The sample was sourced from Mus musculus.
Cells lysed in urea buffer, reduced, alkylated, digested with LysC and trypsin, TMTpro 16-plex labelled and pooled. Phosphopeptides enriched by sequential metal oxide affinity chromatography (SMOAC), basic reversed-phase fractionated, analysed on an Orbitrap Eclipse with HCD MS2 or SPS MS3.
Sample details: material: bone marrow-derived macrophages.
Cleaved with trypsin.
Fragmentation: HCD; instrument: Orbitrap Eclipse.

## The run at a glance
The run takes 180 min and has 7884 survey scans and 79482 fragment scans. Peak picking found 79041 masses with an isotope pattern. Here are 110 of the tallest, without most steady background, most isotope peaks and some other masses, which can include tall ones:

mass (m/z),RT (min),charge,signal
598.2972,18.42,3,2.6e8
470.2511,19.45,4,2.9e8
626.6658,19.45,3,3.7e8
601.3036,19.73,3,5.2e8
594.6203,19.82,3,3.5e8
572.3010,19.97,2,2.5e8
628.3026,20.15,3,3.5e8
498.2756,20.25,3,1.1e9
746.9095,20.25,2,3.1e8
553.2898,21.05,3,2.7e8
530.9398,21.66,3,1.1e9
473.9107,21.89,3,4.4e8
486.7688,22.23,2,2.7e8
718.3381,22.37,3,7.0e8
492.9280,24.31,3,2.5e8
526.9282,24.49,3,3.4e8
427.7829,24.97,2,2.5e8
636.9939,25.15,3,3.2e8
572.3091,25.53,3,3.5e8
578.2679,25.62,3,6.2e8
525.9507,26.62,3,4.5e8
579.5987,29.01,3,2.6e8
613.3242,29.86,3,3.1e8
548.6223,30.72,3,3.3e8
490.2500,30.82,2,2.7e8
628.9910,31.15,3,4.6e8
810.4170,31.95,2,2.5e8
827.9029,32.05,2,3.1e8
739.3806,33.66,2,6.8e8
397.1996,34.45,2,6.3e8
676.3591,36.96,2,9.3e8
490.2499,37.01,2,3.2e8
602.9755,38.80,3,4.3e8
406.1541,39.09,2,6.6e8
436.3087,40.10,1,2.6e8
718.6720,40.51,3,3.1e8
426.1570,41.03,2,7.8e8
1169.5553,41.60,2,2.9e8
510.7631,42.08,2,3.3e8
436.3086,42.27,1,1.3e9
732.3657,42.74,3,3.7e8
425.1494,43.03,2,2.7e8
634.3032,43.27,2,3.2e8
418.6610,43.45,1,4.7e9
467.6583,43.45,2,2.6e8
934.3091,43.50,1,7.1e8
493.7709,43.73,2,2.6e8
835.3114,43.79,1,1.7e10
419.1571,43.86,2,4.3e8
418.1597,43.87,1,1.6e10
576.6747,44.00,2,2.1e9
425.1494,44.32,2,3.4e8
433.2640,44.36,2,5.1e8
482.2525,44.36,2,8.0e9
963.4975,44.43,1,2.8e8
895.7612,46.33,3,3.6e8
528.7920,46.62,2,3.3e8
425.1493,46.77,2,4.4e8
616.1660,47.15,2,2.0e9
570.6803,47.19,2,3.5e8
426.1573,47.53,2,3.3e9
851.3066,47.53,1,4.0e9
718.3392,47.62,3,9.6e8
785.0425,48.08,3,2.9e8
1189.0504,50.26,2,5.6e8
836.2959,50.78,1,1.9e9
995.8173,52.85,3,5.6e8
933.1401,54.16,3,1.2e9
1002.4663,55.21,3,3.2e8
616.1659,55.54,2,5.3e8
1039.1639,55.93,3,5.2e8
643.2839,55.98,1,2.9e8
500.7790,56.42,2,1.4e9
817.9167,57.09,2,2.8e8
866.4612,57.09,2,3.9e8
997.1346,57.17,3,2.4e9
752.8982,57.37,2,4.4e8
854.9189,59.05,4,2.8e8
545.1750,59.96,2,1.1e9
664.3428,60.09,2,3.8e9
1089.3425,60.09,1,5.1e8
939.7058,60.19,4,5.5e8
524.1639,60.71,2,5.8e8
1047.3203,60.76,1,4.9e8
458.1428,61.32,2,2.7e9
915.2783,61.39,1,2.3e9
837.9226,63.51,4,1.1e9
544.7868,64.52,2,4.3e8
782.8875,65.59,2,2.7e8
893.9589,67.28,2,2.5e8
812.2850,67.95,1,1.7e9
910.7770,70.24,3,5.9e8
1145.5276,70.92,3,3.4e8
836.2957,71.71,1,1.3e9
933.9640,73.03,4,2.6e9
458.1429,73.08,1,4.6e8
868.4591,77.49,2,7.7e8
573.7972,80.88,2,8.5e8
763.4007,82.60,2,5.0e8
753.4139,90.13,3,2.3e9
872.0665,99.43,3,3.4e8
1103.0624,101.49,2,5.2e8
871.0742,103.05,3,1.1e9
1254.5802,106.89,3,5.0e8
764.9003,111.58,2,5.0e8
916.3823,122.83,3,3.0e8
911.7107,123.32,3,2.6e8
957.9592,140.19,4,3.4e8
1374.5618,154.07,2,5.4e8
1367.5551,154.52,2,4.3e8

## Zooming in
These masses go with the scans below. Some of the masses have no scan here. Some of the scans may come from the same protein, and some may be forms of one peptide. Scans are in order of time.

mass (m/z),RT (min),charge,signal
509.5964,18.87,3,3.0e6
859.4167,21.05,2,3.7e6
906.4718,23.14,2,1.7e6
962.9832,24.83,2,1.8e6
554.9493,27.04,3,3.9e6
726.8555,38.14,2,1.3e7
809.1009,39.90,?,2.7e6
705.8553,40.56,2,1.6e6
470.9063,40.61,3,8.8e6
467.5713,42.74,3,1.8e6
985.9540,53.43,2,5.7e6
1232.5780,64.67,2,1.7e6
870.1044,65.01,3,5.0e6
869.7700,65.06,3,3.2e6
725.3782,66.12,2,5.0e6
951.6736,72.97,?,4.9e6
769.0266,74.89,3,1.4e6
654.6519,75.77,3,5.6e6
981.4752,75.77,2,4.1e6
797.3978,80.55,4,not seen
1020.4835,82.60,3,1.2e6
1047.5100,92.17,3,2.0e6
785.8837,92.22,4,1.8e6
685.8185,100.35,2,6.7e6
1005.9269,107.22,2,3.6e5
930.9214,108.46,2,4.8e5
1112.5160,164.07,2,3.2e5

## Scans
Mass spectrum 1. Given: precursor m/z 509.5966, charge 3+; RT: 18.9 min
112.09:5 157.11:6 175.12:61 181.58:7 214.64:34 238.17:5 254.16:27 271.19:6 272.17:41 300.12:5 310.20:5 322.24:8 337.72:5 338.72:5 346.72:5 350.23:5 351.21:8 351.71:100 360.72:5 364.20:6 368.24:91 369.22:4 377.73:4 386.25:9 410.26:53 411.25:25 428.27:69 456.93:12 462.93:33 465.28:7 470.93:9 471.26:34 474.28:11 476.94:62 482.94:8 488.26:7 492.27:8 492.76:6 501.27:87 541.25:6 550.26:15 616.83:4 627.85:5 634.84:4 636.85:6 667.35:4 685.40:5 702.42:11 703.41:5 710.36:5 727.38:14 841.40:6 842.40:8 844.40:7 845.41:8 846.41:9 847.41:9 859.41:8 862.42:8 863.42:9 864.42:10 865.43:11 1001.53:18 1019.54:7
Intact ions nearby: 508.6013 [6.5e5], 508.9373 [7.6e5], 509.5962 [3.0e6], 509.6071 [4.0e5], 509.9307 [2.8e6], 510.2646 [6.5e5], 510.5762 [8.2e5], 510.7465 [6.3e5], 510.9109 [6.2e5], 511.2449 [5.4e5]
Fragment assignments: {"175.12": "y1 +R", "428.27": "y3 +PR", "214.64": "y3++", "727.38": "y6 +PSD", "364.20": "y6++", "310.20": "b3++ +[TMTpro]-RTG", "550.26": "b7++", "157.11": "y1-H2O", "410.26": "y3-H2O", "411.25": "y3-NH3", "710.36": "y6-NH3", "702.42": "b4-H3PO4", "351.71": "b4-H3PO4++", "1001.53": "b7-H3PO4", "501.27": "b7-H3PO4++", "541.25": "b7-H2O++", "627.85": "b9-H3PO4++", "476.94": "precursor-H3PO4+++", "254.16": "internal PR", "300.12": "internal PSD", "112.09": "imm R-NH3"}
Peptide candidates:
* [TMTpro]-RTGT[Phospho]PSDPRR - fairly high

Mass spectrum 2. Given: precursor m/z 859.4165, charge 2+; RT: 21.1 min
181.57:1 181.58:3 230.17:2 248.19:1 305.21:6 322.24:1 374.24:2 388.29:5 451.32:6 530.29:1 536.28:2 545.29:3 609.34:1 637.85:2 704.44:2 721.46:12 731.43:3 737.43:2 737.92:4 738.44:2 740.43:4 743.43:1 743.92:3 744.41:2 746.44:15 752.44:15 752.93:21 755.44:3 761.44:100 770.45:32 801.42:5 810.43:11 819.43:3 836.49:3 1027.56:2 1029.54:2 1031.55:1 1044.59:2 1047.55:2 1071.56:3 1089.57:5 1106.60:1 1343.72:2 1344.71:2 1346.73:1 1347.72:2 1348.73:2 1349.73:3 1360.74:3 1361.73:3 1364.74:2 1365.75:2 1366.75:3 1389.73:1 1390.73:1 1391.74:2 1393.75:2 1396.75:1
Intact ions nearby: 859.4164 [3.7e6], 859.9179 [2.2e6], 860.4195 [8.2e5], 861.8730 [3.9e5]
Fragment assignments: {"451.32": "y1 +K[TMTpro]", "721.46": "y3 +NR", "836.49": "y4 +D", "704.44": "y3-NH3", "810.43": "precursor-H3PO4++", "305.21": "tag ion"}
Peptide candidates:
* [TMTpro]-S[Phospho]S[Phospho]SRDNRK[TMTpro] - low
* [TMTpro]-S[Phospho]SS[Phospho]RDNRK[TMTpro] - very low
* [TMTpro]-SS[Phospho]S[Phospho]RDNRK[TMTpro] - very low

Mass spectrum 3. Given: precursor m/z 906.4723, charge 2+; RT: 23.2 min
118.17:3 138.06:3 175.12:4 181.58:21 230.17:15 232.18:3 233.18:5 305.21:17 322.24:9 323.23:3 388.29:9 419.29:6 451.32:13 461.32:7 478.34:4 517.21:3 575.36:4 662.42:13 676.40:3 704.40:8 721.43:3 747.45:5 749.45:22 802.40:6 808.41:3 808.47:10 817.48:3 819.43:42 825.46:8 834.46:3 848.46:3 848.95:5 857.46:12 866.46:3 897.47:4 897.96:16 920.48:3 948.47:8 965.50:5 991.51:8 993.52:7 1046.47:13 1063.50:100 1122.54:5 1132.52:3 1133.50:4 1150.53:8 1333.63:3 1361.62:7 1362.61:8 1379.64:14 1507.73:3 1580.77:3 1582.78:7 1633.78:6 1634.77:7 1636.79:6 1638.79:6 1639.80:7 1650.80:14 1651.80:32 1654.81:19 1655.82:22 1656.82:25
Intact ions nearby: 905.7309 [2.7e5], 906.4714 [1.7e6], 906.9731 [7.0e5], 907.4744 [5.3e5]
Fragment assignments: {"451.32": "y1 +K[TMTpro]", "662.42": "y3 +PN", "749.45": "y4 +S", "993.52": "y6 +ED", "461.32": "b1 +[TMTpro]-R", "575.36": "b2 +N", "704.40": "b3 +E", "819.43": "b4 +D", "948.47": "b5 +E", "1063.50": "b6 +D", "1150.53": "b7 +S", "1361.62": "b9 +PN", "1333.63": "y9-H2O", "802.40": "b4-NH3", "1046.47": "b6-NH3", "1132.52": "b7-H2O", "1133.50": "b7-NH3", "676.40": "a3", "920.48": "a5", "1122.54": "a7", "897.47": "precursor-H2O++", "897.96": "precursor-NH3++", "305.21": "tag ion"}
Peptide candidates:
* [TMTpro]-RNEDEDSPNK[TMTpro] - high

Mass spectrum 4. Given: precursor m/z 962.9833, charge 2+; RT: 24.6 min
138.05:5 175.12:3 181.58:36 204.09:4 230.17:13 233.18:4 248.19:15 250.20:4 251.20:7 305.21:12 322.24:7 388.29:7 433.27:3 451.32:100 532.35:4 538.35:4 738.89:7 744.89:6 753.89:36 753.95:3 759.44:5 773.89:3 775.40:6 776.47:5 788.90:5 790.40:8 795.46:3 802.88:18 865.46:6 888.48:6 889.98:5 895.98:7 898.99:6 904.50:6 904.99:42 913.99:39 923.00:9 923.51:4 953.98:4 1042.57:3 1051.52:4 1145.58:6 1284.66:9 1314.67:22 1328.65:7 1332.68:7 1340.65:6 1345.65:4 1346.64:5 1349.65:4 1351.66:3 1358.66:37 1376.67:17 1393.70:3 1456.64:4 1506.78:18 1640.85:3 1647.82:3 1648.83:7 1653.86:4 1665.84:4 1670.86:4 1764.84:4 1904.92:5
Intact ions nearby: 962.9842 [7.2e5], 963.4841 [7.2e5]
Fragment assignments: none
Peptide candidates: not identified

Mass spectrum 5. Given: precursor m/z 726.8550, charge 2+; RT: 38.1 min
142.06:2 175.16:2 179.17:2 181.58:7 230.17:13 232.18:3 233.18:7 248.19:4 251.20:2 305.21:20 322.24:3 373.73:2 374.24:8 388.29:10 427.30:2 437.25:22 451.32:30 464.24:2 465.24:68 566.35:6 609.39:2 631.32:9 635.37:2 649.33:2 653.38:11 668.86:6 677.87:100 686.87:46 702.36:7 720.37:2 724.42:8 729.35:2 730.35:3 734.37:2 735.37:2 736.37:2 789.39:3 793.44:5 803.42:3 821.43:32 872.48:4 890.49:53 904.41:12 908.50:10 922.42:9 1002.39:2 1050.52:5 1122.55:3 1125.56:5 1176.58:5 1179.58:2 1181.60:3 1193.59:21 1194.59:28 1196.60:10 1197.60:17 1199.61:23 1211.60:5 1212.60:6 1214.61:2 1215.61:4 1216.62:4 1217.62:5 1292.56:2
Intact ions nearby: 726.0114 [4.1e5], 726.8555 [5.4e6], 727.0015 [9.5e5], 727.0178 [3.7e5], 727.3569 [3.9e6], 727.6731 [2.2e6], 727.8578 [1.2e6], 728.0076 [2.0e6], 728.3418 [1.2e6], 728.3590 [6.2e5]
Fragment assignments: {"451.32": "y1 +K[TMTpro]", "566.35": "y2 +D", "653.38": "y3 +S", "724.42": "y4 +A", "465.24": "b1 +[TMTpro]-C[Carbamidomethyl]", "1002.39": "b6", "635.37": "y3-H2O", "793.44": "y5-H3PO4", "890.49": "y6-H3PO4", "631.32": "b3-H3PO4", "702.36": "b4-H3PO4", "789.39": "b5-H3PO4", "904.41": "b6-H3PO4", "437.25": "a1", "677.87": "precursor-H3PO4++", "305.21": "tag ion"}
Peptide candidates:
* [TMTpro]-C[Carbamidomethyl]PS[Phospho]ASDK[TMTpro] - fairly high
* [TMTpro]-C[Carbamidomethyl]PSAS[Phospho]DK[TMTpro] - very low

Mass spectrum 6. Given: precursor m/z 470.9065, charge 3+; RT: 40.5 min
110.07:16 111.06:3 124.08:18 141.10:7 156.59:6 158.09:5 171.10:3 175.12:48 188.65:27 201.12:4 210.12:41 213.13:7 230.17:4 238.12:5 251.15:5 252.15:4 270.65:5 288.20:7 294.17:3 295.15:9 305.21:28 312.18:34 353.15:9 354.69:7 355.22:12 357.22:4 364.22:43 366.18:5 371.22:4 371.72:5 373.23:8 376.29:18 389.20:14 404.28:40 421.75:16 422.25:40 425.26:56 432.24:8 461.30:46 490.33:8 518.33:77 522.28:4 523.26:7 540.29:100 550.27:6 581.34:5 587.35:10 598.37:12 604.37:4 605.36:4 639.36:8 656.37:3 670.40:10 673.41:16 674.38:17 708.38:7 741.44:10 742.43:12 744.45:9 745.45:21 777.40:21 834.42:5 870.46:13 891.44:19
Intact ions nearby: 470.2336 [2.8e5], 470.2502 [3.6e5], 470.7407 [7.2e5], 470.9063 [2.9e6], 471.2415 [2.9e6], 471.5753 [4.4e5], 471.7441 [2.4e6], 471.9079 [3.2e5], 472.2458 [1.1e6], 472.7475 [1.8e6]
Fragment assignments: {"175.12": "y1 +R", "312.18": "y2 +H", "156.59": "y2++", "425.26": "y3 +L", "213.13": "y3++", "540.29": "y4 +D", "270.65": "y4++", "639.36": "y5 +V", "404.28": "b1 +[TMTpro]-V", "461.30": "b2 +G", "518.33": "b3 +G", "605.36": "b4 +S", "158.09": "y1-NH3", "294.17": "y2-H2O", "295.15": "y2-NH3", "522.28": "y4-H2O", "523.26": "y4-NH3", "708.38": "y6-H3PO4", "354.69": "y6-H3PO4++", "587.35": "b4-H2O", "674.38": "b5-H3PO4", "376.29": "a1", "490.33": "a3", "251.15": "internal LH", "366.18": "internal DLH", "110.07": "imm H", "305.21": "tag ion"}
Peptide candidates:
* [TMTpro]-VGGSS[Phospho]VDLHR - high

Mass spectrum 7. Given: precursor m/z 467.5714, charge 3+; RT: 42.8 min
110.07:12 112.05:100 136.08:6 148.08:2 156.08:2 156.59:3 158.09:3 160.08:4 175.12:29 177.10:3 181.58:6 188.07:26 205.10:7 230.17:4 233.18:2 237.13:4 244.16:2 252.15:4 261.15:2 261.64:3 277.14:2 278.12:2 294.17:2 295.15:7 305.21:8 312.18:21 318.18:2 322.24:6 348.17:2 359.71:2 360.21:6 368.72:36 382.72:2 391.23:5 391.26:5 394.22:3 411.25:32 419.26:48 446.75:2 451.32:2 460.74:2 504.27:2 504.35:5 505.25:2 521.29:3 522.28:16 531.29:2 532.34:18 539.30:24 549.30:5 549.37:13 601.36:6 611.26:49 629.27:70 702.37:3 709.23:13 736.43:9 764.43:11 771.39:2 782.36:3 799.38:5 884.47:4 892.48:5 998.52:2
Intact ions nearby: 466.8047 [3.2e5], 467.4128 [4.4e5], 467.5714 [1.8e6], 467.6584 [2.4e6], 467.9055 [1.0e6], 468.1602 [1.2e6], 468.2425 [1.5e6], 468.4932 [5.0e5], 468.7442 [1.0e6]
Fragment assignments: {"175.12": "y1 +R", "312.18": "y2 +H", "156.59": "y2++", "411.25": "y3 +V", "539.30": "y4 +Q", "702.37": "y5 +Y", "419.26": "b1 +[TMTpro]-N", "532.34": "b2 +L", "158.09": "y1-NH3", "294.17": "y2-H2O", "295.15": "y2-NH3", "394.22": "y3-NH3", "521.29": "y4-H2O", "522.28": "y4-NH3", "261.64": "y4-NH3++", "771.39": "y6-H3PO4", "884.47": "y7-H3PO4", "601.36": "b3-H3PO4", "764.43": "b4-H3PO4", "892.48": "b5-H3PO4", "391.26": "a1", "504.35": "a2", "110.07": "imm H", "136.08": "imm Y", "305.21": "tag ion"}
Peptide candidates:
* [TMTpro]-NLS[Phospho]YQVHR - high

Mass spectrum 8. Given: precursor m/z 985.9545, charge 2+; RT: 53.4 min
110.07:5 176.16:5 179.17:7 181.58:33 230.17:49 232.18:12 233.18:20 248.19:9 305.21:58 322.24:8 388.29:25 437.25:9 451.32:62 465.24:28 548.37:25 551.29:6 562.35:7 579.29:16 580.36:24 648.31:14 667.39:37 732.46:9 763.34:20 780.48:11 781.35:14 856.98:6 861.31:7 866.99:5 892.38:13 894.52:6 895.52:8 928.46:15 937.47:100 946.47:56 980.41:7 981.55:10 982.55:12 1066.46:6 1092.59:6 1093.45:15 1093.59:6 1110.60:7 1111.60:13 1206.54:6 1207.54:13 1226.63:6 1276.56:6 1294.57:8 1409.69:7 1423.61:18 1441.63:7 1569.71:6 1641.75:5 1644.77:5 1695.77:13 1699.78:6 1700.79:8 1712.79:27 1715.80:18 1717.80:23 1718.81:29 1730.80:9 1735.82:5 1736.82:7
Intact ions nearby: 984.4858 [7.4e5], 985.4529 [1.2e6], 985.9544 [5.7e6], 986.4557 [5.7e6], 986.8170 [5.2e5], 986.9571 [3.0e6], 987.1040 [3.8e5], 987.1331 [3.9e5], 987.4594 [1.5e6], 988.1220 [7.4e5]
Fragment assignments: {"451.32": "y1 +K[TMTpro]", "580.36": "y2 +E", "667.39": "y3 +S", "780.48": "y4 +L", "894.52": "y5 +N", "981.55": "y6 +S", "1110.60": "y7 +E", "465.24": "b1 +[TMTpro]-C[Carbamidomethyl]", "579.29": "b2 +N", "861.31": "b4 +S[Phospho]D", "562.35": "y2-H2O", "1092.59": "y7-H2O", "648.31": "b3-H3PO4", "763.34": "b4-H3PO4", "892.38": "b5-H3PO4", "1093.45": "b7-H3PO4", "1206.54": "b8-H3PO4", "437.25": "a1", "551.29": "a2", "305.21": "tag ion", "1093.59": "y7-H2O isotope"}
Peptide candidates:
* [TMTpro]-C[Carbamidomethyl]NS[Phospho]DESNLSEK[TMTpro] - high

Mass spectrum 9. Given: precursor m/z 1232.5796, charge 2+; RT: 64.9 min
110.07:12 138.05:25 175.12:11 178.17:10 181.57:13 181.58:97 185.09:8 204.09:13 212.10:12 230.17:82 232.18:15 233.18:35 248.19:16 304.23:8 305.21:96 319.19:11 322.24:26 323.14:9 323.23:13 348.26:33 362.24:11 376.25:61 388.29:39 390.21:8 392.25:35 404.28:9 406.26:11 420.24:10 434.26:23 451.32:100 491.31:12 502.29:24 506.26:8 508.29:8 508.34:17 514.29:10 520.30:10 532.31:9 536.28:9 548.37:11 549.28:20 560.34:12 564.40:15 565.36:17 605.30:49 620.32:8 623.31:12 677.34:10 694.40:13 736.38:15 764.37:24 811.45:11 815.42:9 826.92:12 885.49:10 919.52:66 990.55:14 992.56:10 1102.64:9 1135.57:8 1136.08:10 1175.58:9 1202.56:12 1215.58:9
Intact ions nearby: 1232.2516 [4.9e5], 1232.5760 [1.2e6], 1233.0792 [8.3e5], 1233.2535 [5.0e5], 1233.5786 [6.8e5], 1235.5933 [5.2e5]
Fragment assignments: {"451.32": "y1 +K[TMTpro]", "565.36": "y2 +N", "694.40": "y3 +E", "919.52": "y5 +PQ", "990.55": "y6 +A", "376.25": "b1 +[TMTpro]-A", "536.28": "b2 +C[Carbamidomethyl]", "605.30": "b3-H3PO4", "348.26": "a1", "508.29": "a2", "305.21": "tag ion"}
Peptide candidates:
* [TMTpro]-AC[Carbamidomethyl]S[Phospho]PSLC[Carbamidomethyl]DQAAPQENK[TMTpro] - low
* [TMTpro]-AC[Carbamidomethyl]SPS[Phospho]LC[Carbamidomethyl]DQAAPQENK[TMTpro] - low

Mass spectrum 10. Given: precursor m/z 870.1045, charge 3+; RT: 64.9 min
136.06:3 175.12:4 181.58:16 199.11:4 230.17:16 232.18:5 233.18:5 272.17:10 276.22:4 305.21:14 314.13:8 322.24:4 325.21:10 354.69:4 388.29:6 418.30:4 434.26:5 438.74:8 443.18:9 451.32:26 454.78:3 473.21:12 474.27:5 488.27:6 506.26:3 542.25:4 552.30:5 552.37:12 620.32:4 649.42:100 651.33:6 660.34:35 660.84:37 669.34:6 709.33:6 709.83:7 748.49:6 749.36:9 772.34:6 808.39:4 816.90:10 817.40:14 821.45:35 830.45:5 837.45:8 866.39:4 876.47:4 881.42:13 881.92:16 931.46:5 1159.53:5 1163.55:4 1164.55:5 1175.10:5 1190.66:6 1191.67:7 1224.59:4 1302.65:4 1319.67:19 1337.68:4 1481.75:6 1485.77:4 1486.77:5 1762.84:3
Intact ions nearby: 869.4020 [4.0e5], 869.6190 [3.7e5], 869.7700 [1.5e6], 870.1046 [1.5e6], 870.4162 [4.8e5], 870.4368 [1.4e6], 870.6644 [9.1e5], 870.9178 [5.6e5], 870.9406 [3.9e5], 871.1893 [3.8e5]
Fragment assignments: {"451.32": "y1 +K[TMTpro]", "552.37": "y2 +T", "649.42": "y3 +P", "325.21": "y3++", "748.49": "y4 +V", "1190.66": "y8", "354.69": "b3++ +[TMTpro]-SRC[Carbamidomethyl]", "709.33": "b9++", "876.47": "b5-H3PO4", "438.74": "b5-H3PO4++", "488.27": "b6-H3PO4++", "552.30": "b7-H3PO4++", "1319.67": "b9-H3PO4", "660.34": "b9-H3PO4++", "816.90": "b12-H3PO4++", "881.42": "b13-H3PO4++", "199.11": "internal PT", "314.13": "internal TDP", "443.18": "internal PTDE", "542.25": "internal PTDEV", "305.21": "tag ion", "660.84": "b9-H3PO4++ isotope", "709.83": "b9++ isotope", "817.40": "b12-H3PO4++ isotope", "881.92": "b13-H3PO4++ isotope", "1191.67": "y8 isotope"}
Peptide candidates:
* [TMTpro]-SRC[Carbamidomethyl]VS[Phospho]VQTDPTDEVPTK[TMTpro] as its M+1 isotope - fairly high

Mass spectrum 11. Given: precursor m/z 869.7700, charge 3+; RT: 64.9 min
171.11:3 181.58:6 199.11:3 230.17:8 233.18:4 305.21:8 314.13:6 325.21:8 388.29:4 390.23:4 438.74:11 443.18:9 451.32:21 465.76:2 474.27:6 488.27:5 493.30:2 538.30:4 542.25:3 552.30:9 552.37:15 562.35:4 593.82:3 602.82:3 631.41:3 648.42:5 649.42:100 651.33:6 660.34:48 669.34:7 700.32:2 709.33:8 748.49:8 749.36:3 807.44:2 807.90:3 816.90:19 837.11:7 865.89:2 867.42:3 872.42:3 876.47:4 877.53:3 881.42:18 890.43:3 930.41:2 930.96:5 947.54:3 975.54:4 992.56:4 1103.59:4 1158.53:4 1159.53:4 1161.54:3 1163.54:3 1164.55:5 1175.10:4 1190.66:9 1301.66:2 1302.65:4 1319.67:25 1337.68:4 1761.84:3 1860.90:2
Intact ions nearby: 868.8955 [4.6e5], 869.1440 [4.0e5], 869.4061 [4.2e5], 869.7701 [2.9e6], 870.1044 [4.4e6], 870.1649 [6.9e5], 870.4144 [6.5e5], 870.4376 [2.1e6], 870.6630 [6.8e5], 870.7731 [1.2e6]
Fragment assignments: {"451.32": "y1 +K[TMTpro]", "552.37": "y2 +T", "649.42": "y3 +P", "325.21": "y3++", "748.49": "y4 +V", "877.53": "y5 +E", "992.56": "y6 +D", "1190.66": "y8 +PT", "807.44": "b4", "709.33": "b9++", "865.89": "b12++ +PTD", "930.41": "b13++ +E", "631.41": "y3-H2O", "538.30": "y7-H2O++", "876.47": "b5-H3PO4", "438.74": "b5-H3PO4++", "975.54": "b6-H3PO4", "488.27": "b6-H3PO4++", "1103.59": "b7-H3PO4", "552.30": "b7-H3PO4++", "602.82": "b8-H3PO4++", "1319.67": "b9-H3PO4", "660.34": "b9-H3PO4++", "700.32": "b9-H2O++", "816.90": "b12-H3PO4++", "1761.84": "b13-H3PO4", "881.42": "b13-H3PO4++", "1860.90": "b14-H3PO4", "930.96": "b14-H3PO4++", "837.11": "precursor-H3PO4+++", "171.11": "internal PT-CO", "199.11": "internal PT", "314.13": "internal TDP", "443.18": "internal PTDE", "542.25": "internal PTDEV", "305.21": "tag ion"}
Peptide candidates:
* [TMTpro]-SRC[Carbamidomethyl]VS[Phospho]VQTDPTDEVPTK[TMTpro] - high

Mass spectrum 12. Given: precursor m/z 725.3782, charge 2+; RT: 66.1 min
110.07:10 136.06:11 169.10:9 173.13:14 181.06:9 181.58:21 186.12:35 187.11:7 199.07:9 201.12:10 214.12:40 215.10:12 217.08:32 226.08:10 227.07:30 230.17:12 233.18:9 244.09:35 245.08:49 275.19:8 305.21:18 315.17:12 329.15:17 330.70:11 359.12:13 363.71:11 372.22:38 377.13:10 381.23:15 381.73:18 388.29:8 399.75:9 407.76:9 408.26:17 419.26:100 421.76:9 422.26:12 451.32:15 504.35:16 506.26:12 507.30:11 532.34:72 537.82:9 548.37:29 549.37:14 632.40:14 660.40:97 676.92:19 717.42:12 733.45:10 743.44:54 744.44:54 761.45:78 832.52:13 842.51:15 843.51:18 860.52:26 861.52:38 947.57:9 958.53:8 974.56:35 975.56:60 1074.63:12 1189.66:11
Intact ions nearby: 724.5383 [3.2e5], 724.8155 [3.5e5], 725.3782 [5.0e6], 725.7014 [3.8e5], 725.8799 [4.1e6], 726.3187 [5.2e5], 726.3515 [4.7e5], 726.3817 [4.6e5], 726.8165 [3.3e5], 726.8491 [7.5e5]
Fragment assignments: {"377.13": "y3 +DEN", "419.26": "b1 +[TMTpro]-N", "532.34": "b2 +L", "660.40": "b3 +Q", "761.45": "b4 +T", "860.52": "b5 +V", "974.56": "b6 +N", "244.09": "y2-H2O", "245.08": "y2-NH3", "359.12": "y3-H2O", "743.44": "b4-H2O", "842.51": "b5-H2O", "504.35": "a2", "632.40": "a3", "733.45": "a4", "832.52": "a5", "173.13": "internal TV-CO", "186.12": "internal VN-CO", "187.11": "internal VD-CO", "201.12": "internal TV", "214.12": "internal VN", "215.10": "internal VD", "315.17": "internal TVN", "329.15": "internal NVD", "305.21": "tag ion"}
Peptide candidates:
* [TMTpro]-NLQTVNVDEN - high

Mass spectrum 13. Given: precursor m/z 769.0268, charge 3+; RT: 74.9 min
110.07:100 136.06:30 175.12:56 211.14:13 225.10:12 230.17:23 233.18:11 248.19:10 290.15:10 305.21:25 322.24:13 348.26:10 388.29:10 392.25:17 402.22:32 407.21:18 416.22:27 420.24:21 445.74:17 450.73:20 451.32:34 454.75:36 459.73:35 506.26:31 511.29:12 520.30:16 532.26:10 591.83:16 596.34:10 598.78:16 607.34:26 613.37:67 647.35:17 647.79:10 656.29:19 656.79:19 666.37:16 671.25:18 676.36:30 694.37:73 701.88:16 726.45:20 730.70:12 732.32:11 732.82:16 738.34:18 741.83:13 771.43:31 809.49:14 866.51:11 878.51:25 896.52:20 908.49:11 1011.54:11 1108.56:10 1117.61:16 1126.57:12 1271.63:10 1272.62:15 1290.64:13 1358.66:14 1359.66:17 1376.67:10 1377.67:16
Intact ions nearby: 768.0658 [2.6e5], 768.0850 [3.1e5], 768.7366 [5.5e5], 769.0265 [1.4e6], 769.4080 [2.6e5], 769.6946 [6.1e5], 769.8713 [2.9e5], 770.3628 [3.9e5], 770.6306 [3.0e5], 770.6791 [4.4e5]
Fragment assignments: {"175.12": "y1 +R", "290.15": "y2 +D", "613.37": "y5 +PLI", "726.45": "y6 +L", "392.25": "b1 +[TMTpro]-S", "520.30": "b2 +Q", "607.34": "b3 +S", "694.37": "b4 +S", "416.22": "b5++ +H", "459.73": "b6++ +S", "598.78": "b8++ +YD", "656.29": "b9++ +D", "596.34": "y5-NH3", "809.49": "y7-H3PO4", "896.52": "y8-H3PO4", "1011.54": "y9-H3PO4", "1126.57": "y10-H3PO4", "1376.67": "y12-H3PO4", "676.36": "b4-H2O", "407.21": "b5-H2O++", "450.73": "b6-H2O++", "532.26": "b7-H2O++", "666.37": "a4", "211.14": "internal LP", "225.10": "internal SH", "110.07": "imm H", "305.21": "tag ion", "656.79": "b9++ isotope", "1377.67": "y12-H3PO4 isotope"}
Peptide candidates:
* [TMTpro]-SQSSHSYDDST[Phospho]LPLIDR - fairly high
* [TMTpro]-SQSSHSYDDS[Phospho]TLPLIDR - very low

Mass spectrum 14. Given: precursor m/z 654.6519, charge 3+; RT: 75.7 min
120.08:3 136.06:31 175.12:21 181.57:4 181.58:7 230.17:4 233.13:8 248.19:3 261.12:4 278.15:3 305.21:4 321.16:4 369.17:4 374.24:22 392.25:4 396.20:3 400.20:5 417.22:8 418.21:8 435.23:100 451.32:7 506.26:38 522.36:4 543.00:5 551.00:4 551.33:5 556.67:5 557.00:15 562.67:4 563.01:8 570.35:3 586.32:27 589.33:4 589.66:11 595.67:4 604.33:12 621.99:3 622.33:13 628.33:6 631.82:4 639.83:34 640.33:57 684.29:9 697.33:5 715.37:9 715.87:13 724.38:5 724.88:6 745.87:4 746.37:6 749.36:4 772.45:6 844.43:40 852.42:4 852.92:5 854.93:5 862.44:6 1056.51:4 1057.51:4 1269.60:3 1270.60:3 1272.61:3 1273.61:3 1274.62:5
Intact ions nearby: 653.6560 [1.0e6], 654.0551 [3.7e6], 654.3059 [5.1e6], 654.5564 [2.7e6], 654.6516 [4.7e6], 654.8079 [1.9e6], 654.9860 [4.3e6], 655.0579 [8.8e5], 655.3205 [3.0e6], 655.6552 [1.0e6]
Fragment assignments: {"175.12": "y1 +R", "435.23": "y3 +PY", "749.36": "y6 +AQD", "862.44": "y7 +L", "639.83": "y10++ +PYR", "745.87": "y12++ +PD", "684.29": "b3 +[TMTpro]-S[Phospho]PD", "321.16": "y2-NH3", "417.22": "y3-H2O", "418.21": "y3-NH3", "844.43": "y7-H2O", "586.32": "b3-H3PO4", "715.37": "b10-H3PO4++", "621.99": "precursor-H3PO4+++", "305.21": "tag ion", "715.87": "b10-H3PO4++ isotope", "746.37": "y12++ isotope"}
Peptide candidates:
* [TMTpro]-S[Phospho]PDPYRLAQDPYR - high

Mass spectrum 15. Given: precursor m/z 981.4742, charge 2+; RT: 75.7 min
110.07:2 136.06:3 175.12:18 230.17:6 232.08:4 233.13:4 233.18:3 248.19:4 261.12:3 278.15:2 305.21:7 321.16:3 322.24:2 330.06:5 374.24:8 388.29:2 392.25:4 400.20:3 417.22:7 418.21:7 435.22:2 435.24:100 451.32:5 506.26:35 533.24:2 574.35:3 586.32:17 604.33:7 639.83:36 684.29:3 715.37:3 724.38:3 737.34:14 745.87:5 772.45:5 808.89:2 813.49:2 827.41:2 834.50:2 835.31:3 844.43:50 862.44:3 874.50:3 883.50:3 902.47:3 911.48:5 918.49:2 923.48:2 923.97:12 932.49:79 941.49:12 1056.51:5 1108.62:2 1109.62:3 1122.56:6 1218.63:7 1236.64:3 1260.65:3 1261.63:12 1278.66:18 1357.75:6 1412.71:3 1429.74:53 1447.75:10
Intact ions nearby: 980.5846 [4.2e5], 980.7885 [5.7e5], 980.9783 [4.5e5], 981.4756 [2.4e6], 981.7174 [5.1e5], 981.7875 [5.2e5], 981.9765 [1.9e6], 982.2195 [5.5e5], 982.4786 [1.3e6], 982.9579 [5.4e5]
The same neutral mass as scan 14, in a different charge state and at about the same time. Shared peaks include that scan's b3, y1, y3, y7, y10++ and y12++.
Fragment assignments: {"175.12": "y1 +R", "435.24": "y3 +PY", "862.44": "y7", "1278.66": "y10 +PYR", "639.83": "y10++", "745.87": "y12++ +PD", "684.29": "b3 +[TMTpro]-S[Phospho]PD", "321.16": "y2-NH3", "417.22": "y3-H2O", "418.21": "y3-NH3", "533.24": "y4-NH3", "844.43": "y7-H2O", "1260.65": "y10-H2O", "1261.63": "y10-NH3", "586.32": "b3-H3PO4", "1429.74": "b10-H3PO4", "715.37": "b10-H3PO4++", "932.49": "precursor-H3PO4++", "233.13": "internal PY-CO", "261.12": "internal PY", "305.21": "tag ion"}
Peptide candidates:
* [TMTpro]-S[Phospho]PDPYRLAQDPYR - high

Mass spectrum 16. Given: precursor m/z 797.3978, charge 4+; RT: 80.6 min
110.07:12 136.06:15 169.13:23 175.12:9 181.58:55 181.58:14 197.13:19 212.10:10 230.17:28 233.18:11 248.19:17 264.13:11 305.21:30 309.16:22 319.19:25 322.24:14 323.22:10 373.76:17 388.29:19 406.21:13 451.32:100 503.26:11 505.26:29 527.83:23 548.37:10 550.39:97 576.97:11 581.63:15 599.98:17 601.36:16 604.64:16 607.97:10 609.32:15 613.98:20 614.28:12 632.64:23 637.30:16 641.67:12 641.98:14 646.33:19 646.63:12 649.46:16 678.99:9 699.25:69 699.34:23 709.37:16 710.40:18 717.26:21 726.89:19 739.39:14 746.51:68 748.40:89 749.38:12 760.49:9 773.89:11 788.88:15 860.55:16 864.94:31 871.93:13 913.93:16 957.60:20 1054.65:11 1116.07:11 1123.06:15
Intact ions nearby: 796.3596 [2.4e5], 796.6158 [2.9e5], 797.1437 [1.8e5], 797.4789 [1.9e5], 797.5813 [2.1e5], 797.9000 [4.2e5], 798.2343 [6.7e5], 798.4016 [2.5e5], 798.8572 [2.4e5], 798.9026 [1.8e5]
Fragment assignments: none
Peptide candidates: no reliable match

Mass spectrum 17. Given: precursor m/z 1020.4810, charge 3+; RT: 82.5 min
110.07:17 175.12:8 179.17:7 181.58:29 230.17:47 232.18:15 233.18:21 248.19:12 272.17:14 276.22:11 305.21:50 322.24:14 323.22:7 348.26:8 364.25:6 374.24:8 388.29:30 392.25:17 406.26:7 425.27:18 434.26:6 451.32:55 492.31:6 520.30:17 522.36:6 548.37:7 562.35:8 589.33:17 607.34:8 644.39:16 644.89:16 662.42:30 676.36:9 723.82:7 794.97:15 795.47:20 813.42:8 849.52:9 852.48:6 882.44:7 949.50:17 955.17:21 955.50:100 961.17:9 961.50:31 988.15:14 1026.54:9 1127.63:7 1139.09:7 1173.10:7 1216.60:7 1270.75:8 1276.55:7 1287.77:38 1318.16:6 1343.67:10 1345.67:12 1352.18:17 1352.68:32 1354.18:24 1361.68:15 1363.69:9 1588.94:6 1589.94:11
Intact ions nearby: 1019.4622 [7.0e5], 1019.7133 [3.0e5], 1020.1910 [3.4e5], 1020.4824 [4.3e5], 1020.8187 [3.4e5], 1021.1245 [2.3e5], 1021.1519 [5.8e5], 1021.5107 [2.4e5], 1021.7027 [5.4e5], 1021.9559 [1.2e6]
Fragment assignments: {"451.32": "y1 +K[TMTpro]", "849.52": "y4 +RNQ", "425.27": "y4++", "1287.77": "y8", "644.39": "y8++", "1588.94": "y11 +STL", "794.97": "y11++", "852.48": "y12++ +D", "392.25": "b1 +[TMTpro]-S", "520.30": "b2 +Q", "607.34": "b3 +S", "562.35": "y2-NH3", "1270.75": "y8-NH3", "589.33": "b3-H2O", "676.36": "b4-H3PO4", "813.42": "b5-H3PO4", "364.25": "a1", "492.31": "a2", "110.07": "imm H", "305.21": "tag ion", "644.89": "y8++ isotope", "795.47": "y11++ isotope", "1589.94": "y11 isotope"}
Peptide candidates:
* [TMTpro]-SQSS[Phospho]HS[Phospho]YDDSTLPLIDRNQK[TMTpro] - low
* [TMTpro]-SQSS[Phospho]HSY[Phospho]DDSTLPLIDRNQK[TMTpro] - very low
* [TMTpro]-SQSSHS[Phospho]Y[Phospho]DDSTLPLIDRNQK[TMTpro] - very low
* [TMTpro]-SQS[Phospho]SHS[Phospho]YDDSTLPLIDRNQK[TMTpro] - very low

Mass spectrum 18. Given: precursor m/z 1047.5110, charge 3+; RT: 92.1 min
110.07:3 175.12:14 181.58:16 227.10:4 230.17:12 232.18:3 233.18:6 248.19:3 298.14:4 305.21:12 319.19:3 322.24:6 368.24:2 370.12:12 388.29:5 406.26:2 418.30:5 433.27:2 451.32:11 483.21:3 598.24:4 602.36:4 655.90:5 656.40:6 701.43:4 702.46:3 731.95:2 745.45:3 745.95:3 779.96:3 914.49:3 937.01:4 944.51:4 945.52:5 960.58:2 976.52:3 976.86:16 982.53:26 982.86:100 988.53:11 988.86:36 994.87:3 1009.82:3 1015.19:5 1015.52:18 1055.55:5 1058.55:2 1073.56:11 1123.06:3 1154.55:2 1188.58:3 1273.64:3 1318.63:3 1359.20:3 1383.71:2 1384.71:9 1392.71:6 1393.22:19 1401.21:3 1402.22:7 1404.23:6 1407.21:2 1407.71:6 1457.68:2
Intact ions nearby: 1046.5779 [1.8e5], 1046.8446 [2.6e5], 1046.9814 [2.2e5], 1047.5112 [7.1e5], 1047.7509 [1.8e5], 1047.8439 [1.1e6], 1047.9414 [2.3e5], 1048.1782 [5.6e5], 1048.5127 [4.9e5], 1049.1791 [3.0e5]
Fragment assignments: {"175.12": "y1 +R", "602.36": "y5", "701.43": "y6 +V", "944.51": "y8 +NE", "1073.56": "y9 +E", "1188.58": "y10 +D", "418.30": "b1 +[TMTpro]-L", "702.46": "b3 +QR", "745.45": "b7++", "1055.55": "y9-H2O", "779.96": "b8-H3PO4++", "305.21": "tag ion", "745.95": "b7++ isotope"}
Peptide candidates:
* [TMTpro]-LQRPK[TMTpro]EES[Phospho]S[Phospho]EDENEVSNILR - fairly high

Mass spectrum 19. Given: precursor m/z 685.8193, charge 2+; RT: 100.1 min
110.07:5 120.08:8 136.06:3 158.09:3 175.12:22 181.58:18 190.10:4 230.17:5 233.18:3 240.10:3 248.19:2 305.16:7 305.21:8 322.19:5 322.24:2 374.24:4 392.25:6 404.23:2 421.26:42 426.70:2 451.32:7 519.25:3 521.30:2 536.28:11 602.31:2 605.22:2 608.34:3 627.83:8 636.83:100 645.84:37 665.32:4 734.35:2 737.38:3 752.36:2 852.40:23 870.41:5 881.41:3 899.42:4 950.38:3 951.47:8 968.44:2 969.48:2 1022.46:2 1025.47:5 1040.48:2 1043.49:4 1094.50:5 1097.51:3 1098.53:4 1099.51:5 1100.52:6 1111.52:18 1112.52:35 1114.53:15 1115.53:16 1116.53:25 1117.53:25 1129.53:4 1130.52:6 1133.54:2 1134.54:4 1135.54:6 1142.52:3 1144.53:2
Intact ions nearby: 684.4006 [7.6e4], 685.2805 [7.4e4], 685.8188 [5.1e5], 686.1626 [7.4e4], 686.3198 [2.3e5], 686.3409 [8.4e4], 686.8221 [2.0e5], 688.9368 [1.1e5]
Fragment assignments: {"175.12": "y1 +R", "322.19": "y2 +F", "421.26": "y3 +V", "536.28": "y4 +D", "665.32": "y5 +E", "752.36": "y6 +S", "899.42": "y7 +F", "950.38": "b5", "158.09": "y1-NH3", "305.16": "y2-NH3", "404.23": "y3-NH3", "519.25": "y4-NH3", "734.35": "y6-H2O", "881.41": "y7-H2O", "521.30": "b2-H3PO4", "608.34": "b3-H3PO4", "737.38": "b4-H3PO4", "852.40": "b5-H3PO4", "951.47": "b6-H3PO4", "636.83": "precursor-H3PO4++", "120.08": "imm F", "305.21": "tag ion"}
Peptide candidates:
* [TMTpro]-S[Phospho]FSEDVFR - fairly high
* [TMTpro]-SFS[Phospho]EDVFR - very low

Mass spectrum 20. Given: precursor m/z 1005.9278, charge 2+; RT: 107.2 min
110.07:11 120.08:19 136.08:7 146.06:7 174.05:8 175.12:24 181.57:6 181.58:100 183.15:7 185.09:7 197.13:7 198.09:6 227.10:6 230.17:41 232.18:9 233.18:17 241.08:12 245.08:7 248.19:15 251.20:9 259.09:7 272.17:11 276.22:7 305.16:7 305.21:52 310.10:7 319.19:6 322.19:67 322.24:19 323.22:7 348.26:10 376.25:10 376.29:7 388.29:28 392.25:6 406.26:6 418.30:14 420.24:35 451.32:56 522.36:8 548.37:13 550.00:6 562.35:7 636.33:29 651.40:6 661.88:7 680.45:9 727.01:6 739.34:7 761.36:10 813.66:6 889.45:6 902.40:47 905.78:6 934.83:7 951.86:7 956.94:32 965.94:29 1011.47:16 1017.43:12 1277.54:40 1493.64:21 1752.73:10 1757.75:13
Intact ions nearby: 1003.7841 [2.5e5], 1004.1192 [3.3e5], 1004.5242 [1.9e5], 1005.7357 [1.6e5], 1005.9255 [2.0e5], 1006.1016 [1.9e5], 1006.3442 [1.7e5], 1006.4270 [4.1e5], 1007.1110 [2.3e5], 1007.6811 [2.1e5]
Fragment assignments: {"175.12": "y1 +R", "322.19": "y2 +F", "739.34": "y6", "902.40": "y7 +Y", "1017.43": "y8 +D", "1277.54": "y10 +PY", "420.24": "b1 +[TMTpro]-D", "305.16": "y2-NH3", "1493.64": "y12-H3PO4", "636.33": "b3-H3PO4", "1011.47": "b6-H3PO4", "392.25": "a1", "956.94": "precursor-H3PO4++", "120.08": "imm F", "136.08": "imm Y", "305.21": "tag ion"}
Peptide candidates:
* [TMTpro]-DFS[Phospho]PYDYSQSDFR - fairly high

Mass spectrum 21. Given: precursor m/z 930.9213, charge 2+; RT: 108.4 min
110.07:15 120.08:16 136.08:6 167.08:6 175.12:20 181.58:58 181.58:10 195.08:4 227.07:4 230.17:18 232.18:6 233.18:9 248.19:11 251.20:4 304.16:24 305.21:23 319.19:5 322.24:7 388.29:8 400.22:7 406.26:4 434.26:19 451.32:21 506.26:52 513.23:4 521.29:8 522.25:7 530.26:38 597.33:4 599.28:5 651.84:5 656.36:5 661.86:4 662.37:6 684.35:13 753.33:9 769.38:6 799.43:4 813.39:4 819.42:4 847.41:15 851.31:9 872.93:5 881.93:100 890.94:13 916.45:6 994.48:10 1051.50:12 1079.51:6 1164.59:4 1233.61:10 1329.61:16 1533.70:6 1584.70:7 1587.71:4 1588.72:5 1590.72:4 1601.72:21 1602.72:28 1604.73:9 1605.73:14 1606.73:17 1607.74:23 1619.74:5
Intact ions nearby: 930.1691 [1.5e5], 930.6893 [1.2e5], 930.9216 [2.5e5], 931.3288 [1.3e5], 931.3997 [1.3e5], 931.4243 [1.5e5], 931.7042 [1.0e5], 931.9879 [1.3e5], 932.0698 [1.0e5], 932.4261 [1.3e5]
Fragment assignments: {"175.12": "y1 +R", "304.16": "y2 +E", "530.26": "y4 +PE", "434.26": "b1 +[TMTpro]-E", "521.29": "b2 +S", "684.35": "b3 +Y", "847.41": "b4 +Y", "994.48": "b5 +F", "1051.50": "b6 +G", "1164.59": "b7 +L", "513.23": "y4-NH3", "599.28": "y5-H3PO4", "769.38": "y7-H3PO4", "916.45": "y8-H3PO4", "1079.51": "y9-H3PO4", "1329.61": "y11-H3PO4", "1233.61": "b8-H3PO4", "406.26": "a1", "656.36": "a3", "819.42": "a4", "881.93": "precursor-H3PO4++", "120.08": "imm F", "136.08": "imm Y", "305.21": "tag ion"}
Peptide candidates:
* [TMTpro]-ESYYFGLS[Phospho]PEER - high

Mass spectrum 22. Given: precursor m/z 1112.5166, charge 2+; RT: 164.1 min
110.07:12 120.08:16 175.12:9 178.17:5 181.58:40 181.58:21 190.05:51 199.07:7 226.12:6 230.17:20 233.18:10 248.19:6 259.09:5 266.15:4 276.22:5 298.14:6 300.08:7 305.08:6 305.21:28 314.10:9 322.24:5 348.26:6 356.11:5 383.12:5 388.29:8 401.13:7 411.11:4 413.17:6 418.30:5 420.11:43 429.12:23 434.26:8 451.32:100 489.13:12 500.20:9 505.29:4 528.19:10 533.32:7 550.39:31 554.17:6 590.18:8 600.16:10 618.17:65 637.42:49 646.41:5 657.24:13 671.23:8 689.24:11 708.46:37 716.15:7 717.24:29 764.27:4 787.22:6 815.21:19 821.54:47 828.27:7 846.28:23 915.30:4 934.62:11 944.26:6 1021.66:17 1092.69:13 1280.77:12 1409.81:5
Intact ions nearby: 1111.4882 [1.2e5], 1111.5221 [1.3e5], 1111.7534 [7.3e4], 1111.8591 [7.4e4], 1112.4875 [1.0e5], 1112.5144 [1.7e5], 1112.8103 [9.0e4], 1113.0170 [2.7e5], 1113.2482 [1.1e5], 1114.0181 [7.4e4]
Fragment assignments: {"451.32": "y1 +K[TMTpro]", "550.39": "y2 +V", "637.42": "y3 +S", "708.46": "y4 +A", "821.54": "y5 +L", "934.62": "y6 +I", "1021.66": "y7 +S", "1092.69": "y8 +A", "1280.77": "y10 +ST", "1409.81": "y11 +E", "190.05": "b1 +[Acetyl]-M[Oxidation]", "305.08": "b2 +D", "420.11": "b3 +D", "716.15": "b5 +S[Phospho]E", "815.21": "b6 +V", "944.26": "b7 +E", "356.11": "b3-CH4SO", "489.13": "b4-H3PO4", "618.17": "b5-H3PO4", "717.24": "b6-H3PO4", "846.28": "b7-H3PO4", "787.22": "a6", "305.21": "tag ion"}
Peptide candidates:
* [Acetyl]-M[Oxidation]DDS[Phospho]EVESTASILASVK[TMTpro] - high

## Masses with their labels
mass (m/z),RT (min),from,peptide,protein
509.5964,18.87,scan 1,[TMTpro]-RTGT[Phospho]PSDPRR,Ctnnd1
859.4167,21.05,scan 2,[TMTpro]-S[Phospho]S[Phospho]SRDNRK[TMTpro] (site uncertain),Son
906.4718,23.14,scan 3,[TMTpro]-RNEDEDSPNK[TMTpro],Rpl31
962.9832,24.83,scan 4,not assigned,-
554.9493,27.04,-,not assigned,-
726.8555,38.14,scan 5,[TMTpro]-C[Carbamidomethyl]PS[Phospho]ASDK[TMTpro] (site uncertain),Akap11
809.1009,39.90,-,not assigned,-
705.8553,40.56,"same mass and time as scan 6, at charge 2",[TMTpro]-VGGSS[Phospho]VDLHR,Ctnnd1
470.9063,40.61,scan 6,[TMTpro]-VGGSS[Phospho]VDLHR,Ctnnd1
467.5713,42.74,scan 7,[TMTpro]-NLS[Phospho]YQVHR,Ctnnd1
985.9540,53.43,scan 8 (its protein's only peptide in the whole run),[TMTpro]-C[Carbamidomethyl]NS[Phospho]DESNLSEK[TMTpro],Bcl10 (rests on one peptide)
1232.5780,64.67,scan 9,[TMTpro]-AC[Carbamidomethyl]S[Phospho]PSLC[Carbamidomethyl]DQAAPQENK[TMTpro] (site uncertain),Akap11
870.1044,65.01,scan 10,[TMTpro]-SRC[Carbamidomethyl]VS[Phospho]VQTDPTDEVPTK[TMTpro] as its M+1 isotope,Son
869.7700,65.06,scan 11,[TMTpro]-SRC[Carbamidomethyl]VS[Phospho]VQTDPTDEVPTK[TMTpro],Son
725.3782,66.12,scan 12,[TMTpro]-NLQTVNVDEN,Rpl31
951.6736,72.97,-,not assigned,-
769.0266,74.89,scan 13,[TMTpro]-SQSSHSYDDST[Phospho]LPLIDR (site uncertain),Ctnnd1
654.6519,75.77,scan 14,[TMTpro]-S[Phospho]PDPYRLAQDPYR,Son
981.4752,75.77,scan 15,[TMTpro]-S[Phospho]PDPYRLAQDPYR,Son
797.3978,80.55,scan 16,not assigned,-
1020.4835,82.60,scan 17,[TMTpro]-SQSS[Phospho]HS[Phospho]YDDSTLPLIDRNQK[TMTpro] (site uncertain),Ctnnd1
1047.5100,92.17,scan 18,[TMTpro]-LQRPK[TMTpro]EES[Phospho]S[Phospho]EDENEVSNILR,Otud4
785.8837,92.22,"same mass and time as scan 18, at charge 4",[TMTpro]-LQRPK[TMTpro]EES[Phospho]S[Phospho]EDENEVSNILR,Otud4
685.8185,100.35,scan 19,[TMTpro]-S[Phospho]FSEDVFR (site uncertain),Akap11
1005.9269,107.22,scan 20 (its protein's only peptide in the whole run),[TMTpro]-DFS[Phospho]PYDYSQSDFR,Exosc10 (rests on one peptide)
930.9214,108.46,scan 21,[TMTpro]-ESYYFGLS[Phospho]PEER,Otud4
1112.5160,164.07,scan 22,[Acetyl]-M[Oxidation]DDS[Phospho]EVESTASILASVK[TMTpro],Ctnnd1

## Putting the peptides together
- Scans 1, 6, 7, 13, 17 and 22: 6 peptides of Catenin delta-1 (Ctnnd1, P30999). These scans cover residues 1-17, 265-274, 307-316, 585-592 and 859-878 of its 938 residues.
- Scans 2, 10, 11, 14 and 15: 3 peptides of Protein SON (Son, Q9QX47). These scans cover residues 90-106, 905-917 and 1934-1941 of its 2444 residues.
- Scans 3 and 12: 2 peptides of Large ribosomal subunit protein eL31 (Rpl31, P62900). These scans cover residues 92-101 and 116-125 of its 125 residues.
- Scans 5, 9 and 19: 3 peptides of A kinase anchor protein 11 (Akap11, E9Q777). These scans cover residues 21-28, 286-292 and 908-923 of its 1894 residues.
- Scans 18 and 21: 2 peptides of OTU domain-containing protein 4 (Otud4, B2RRE7). These scans cover residues 435-446 and 1009-1028 of its 1107 residues.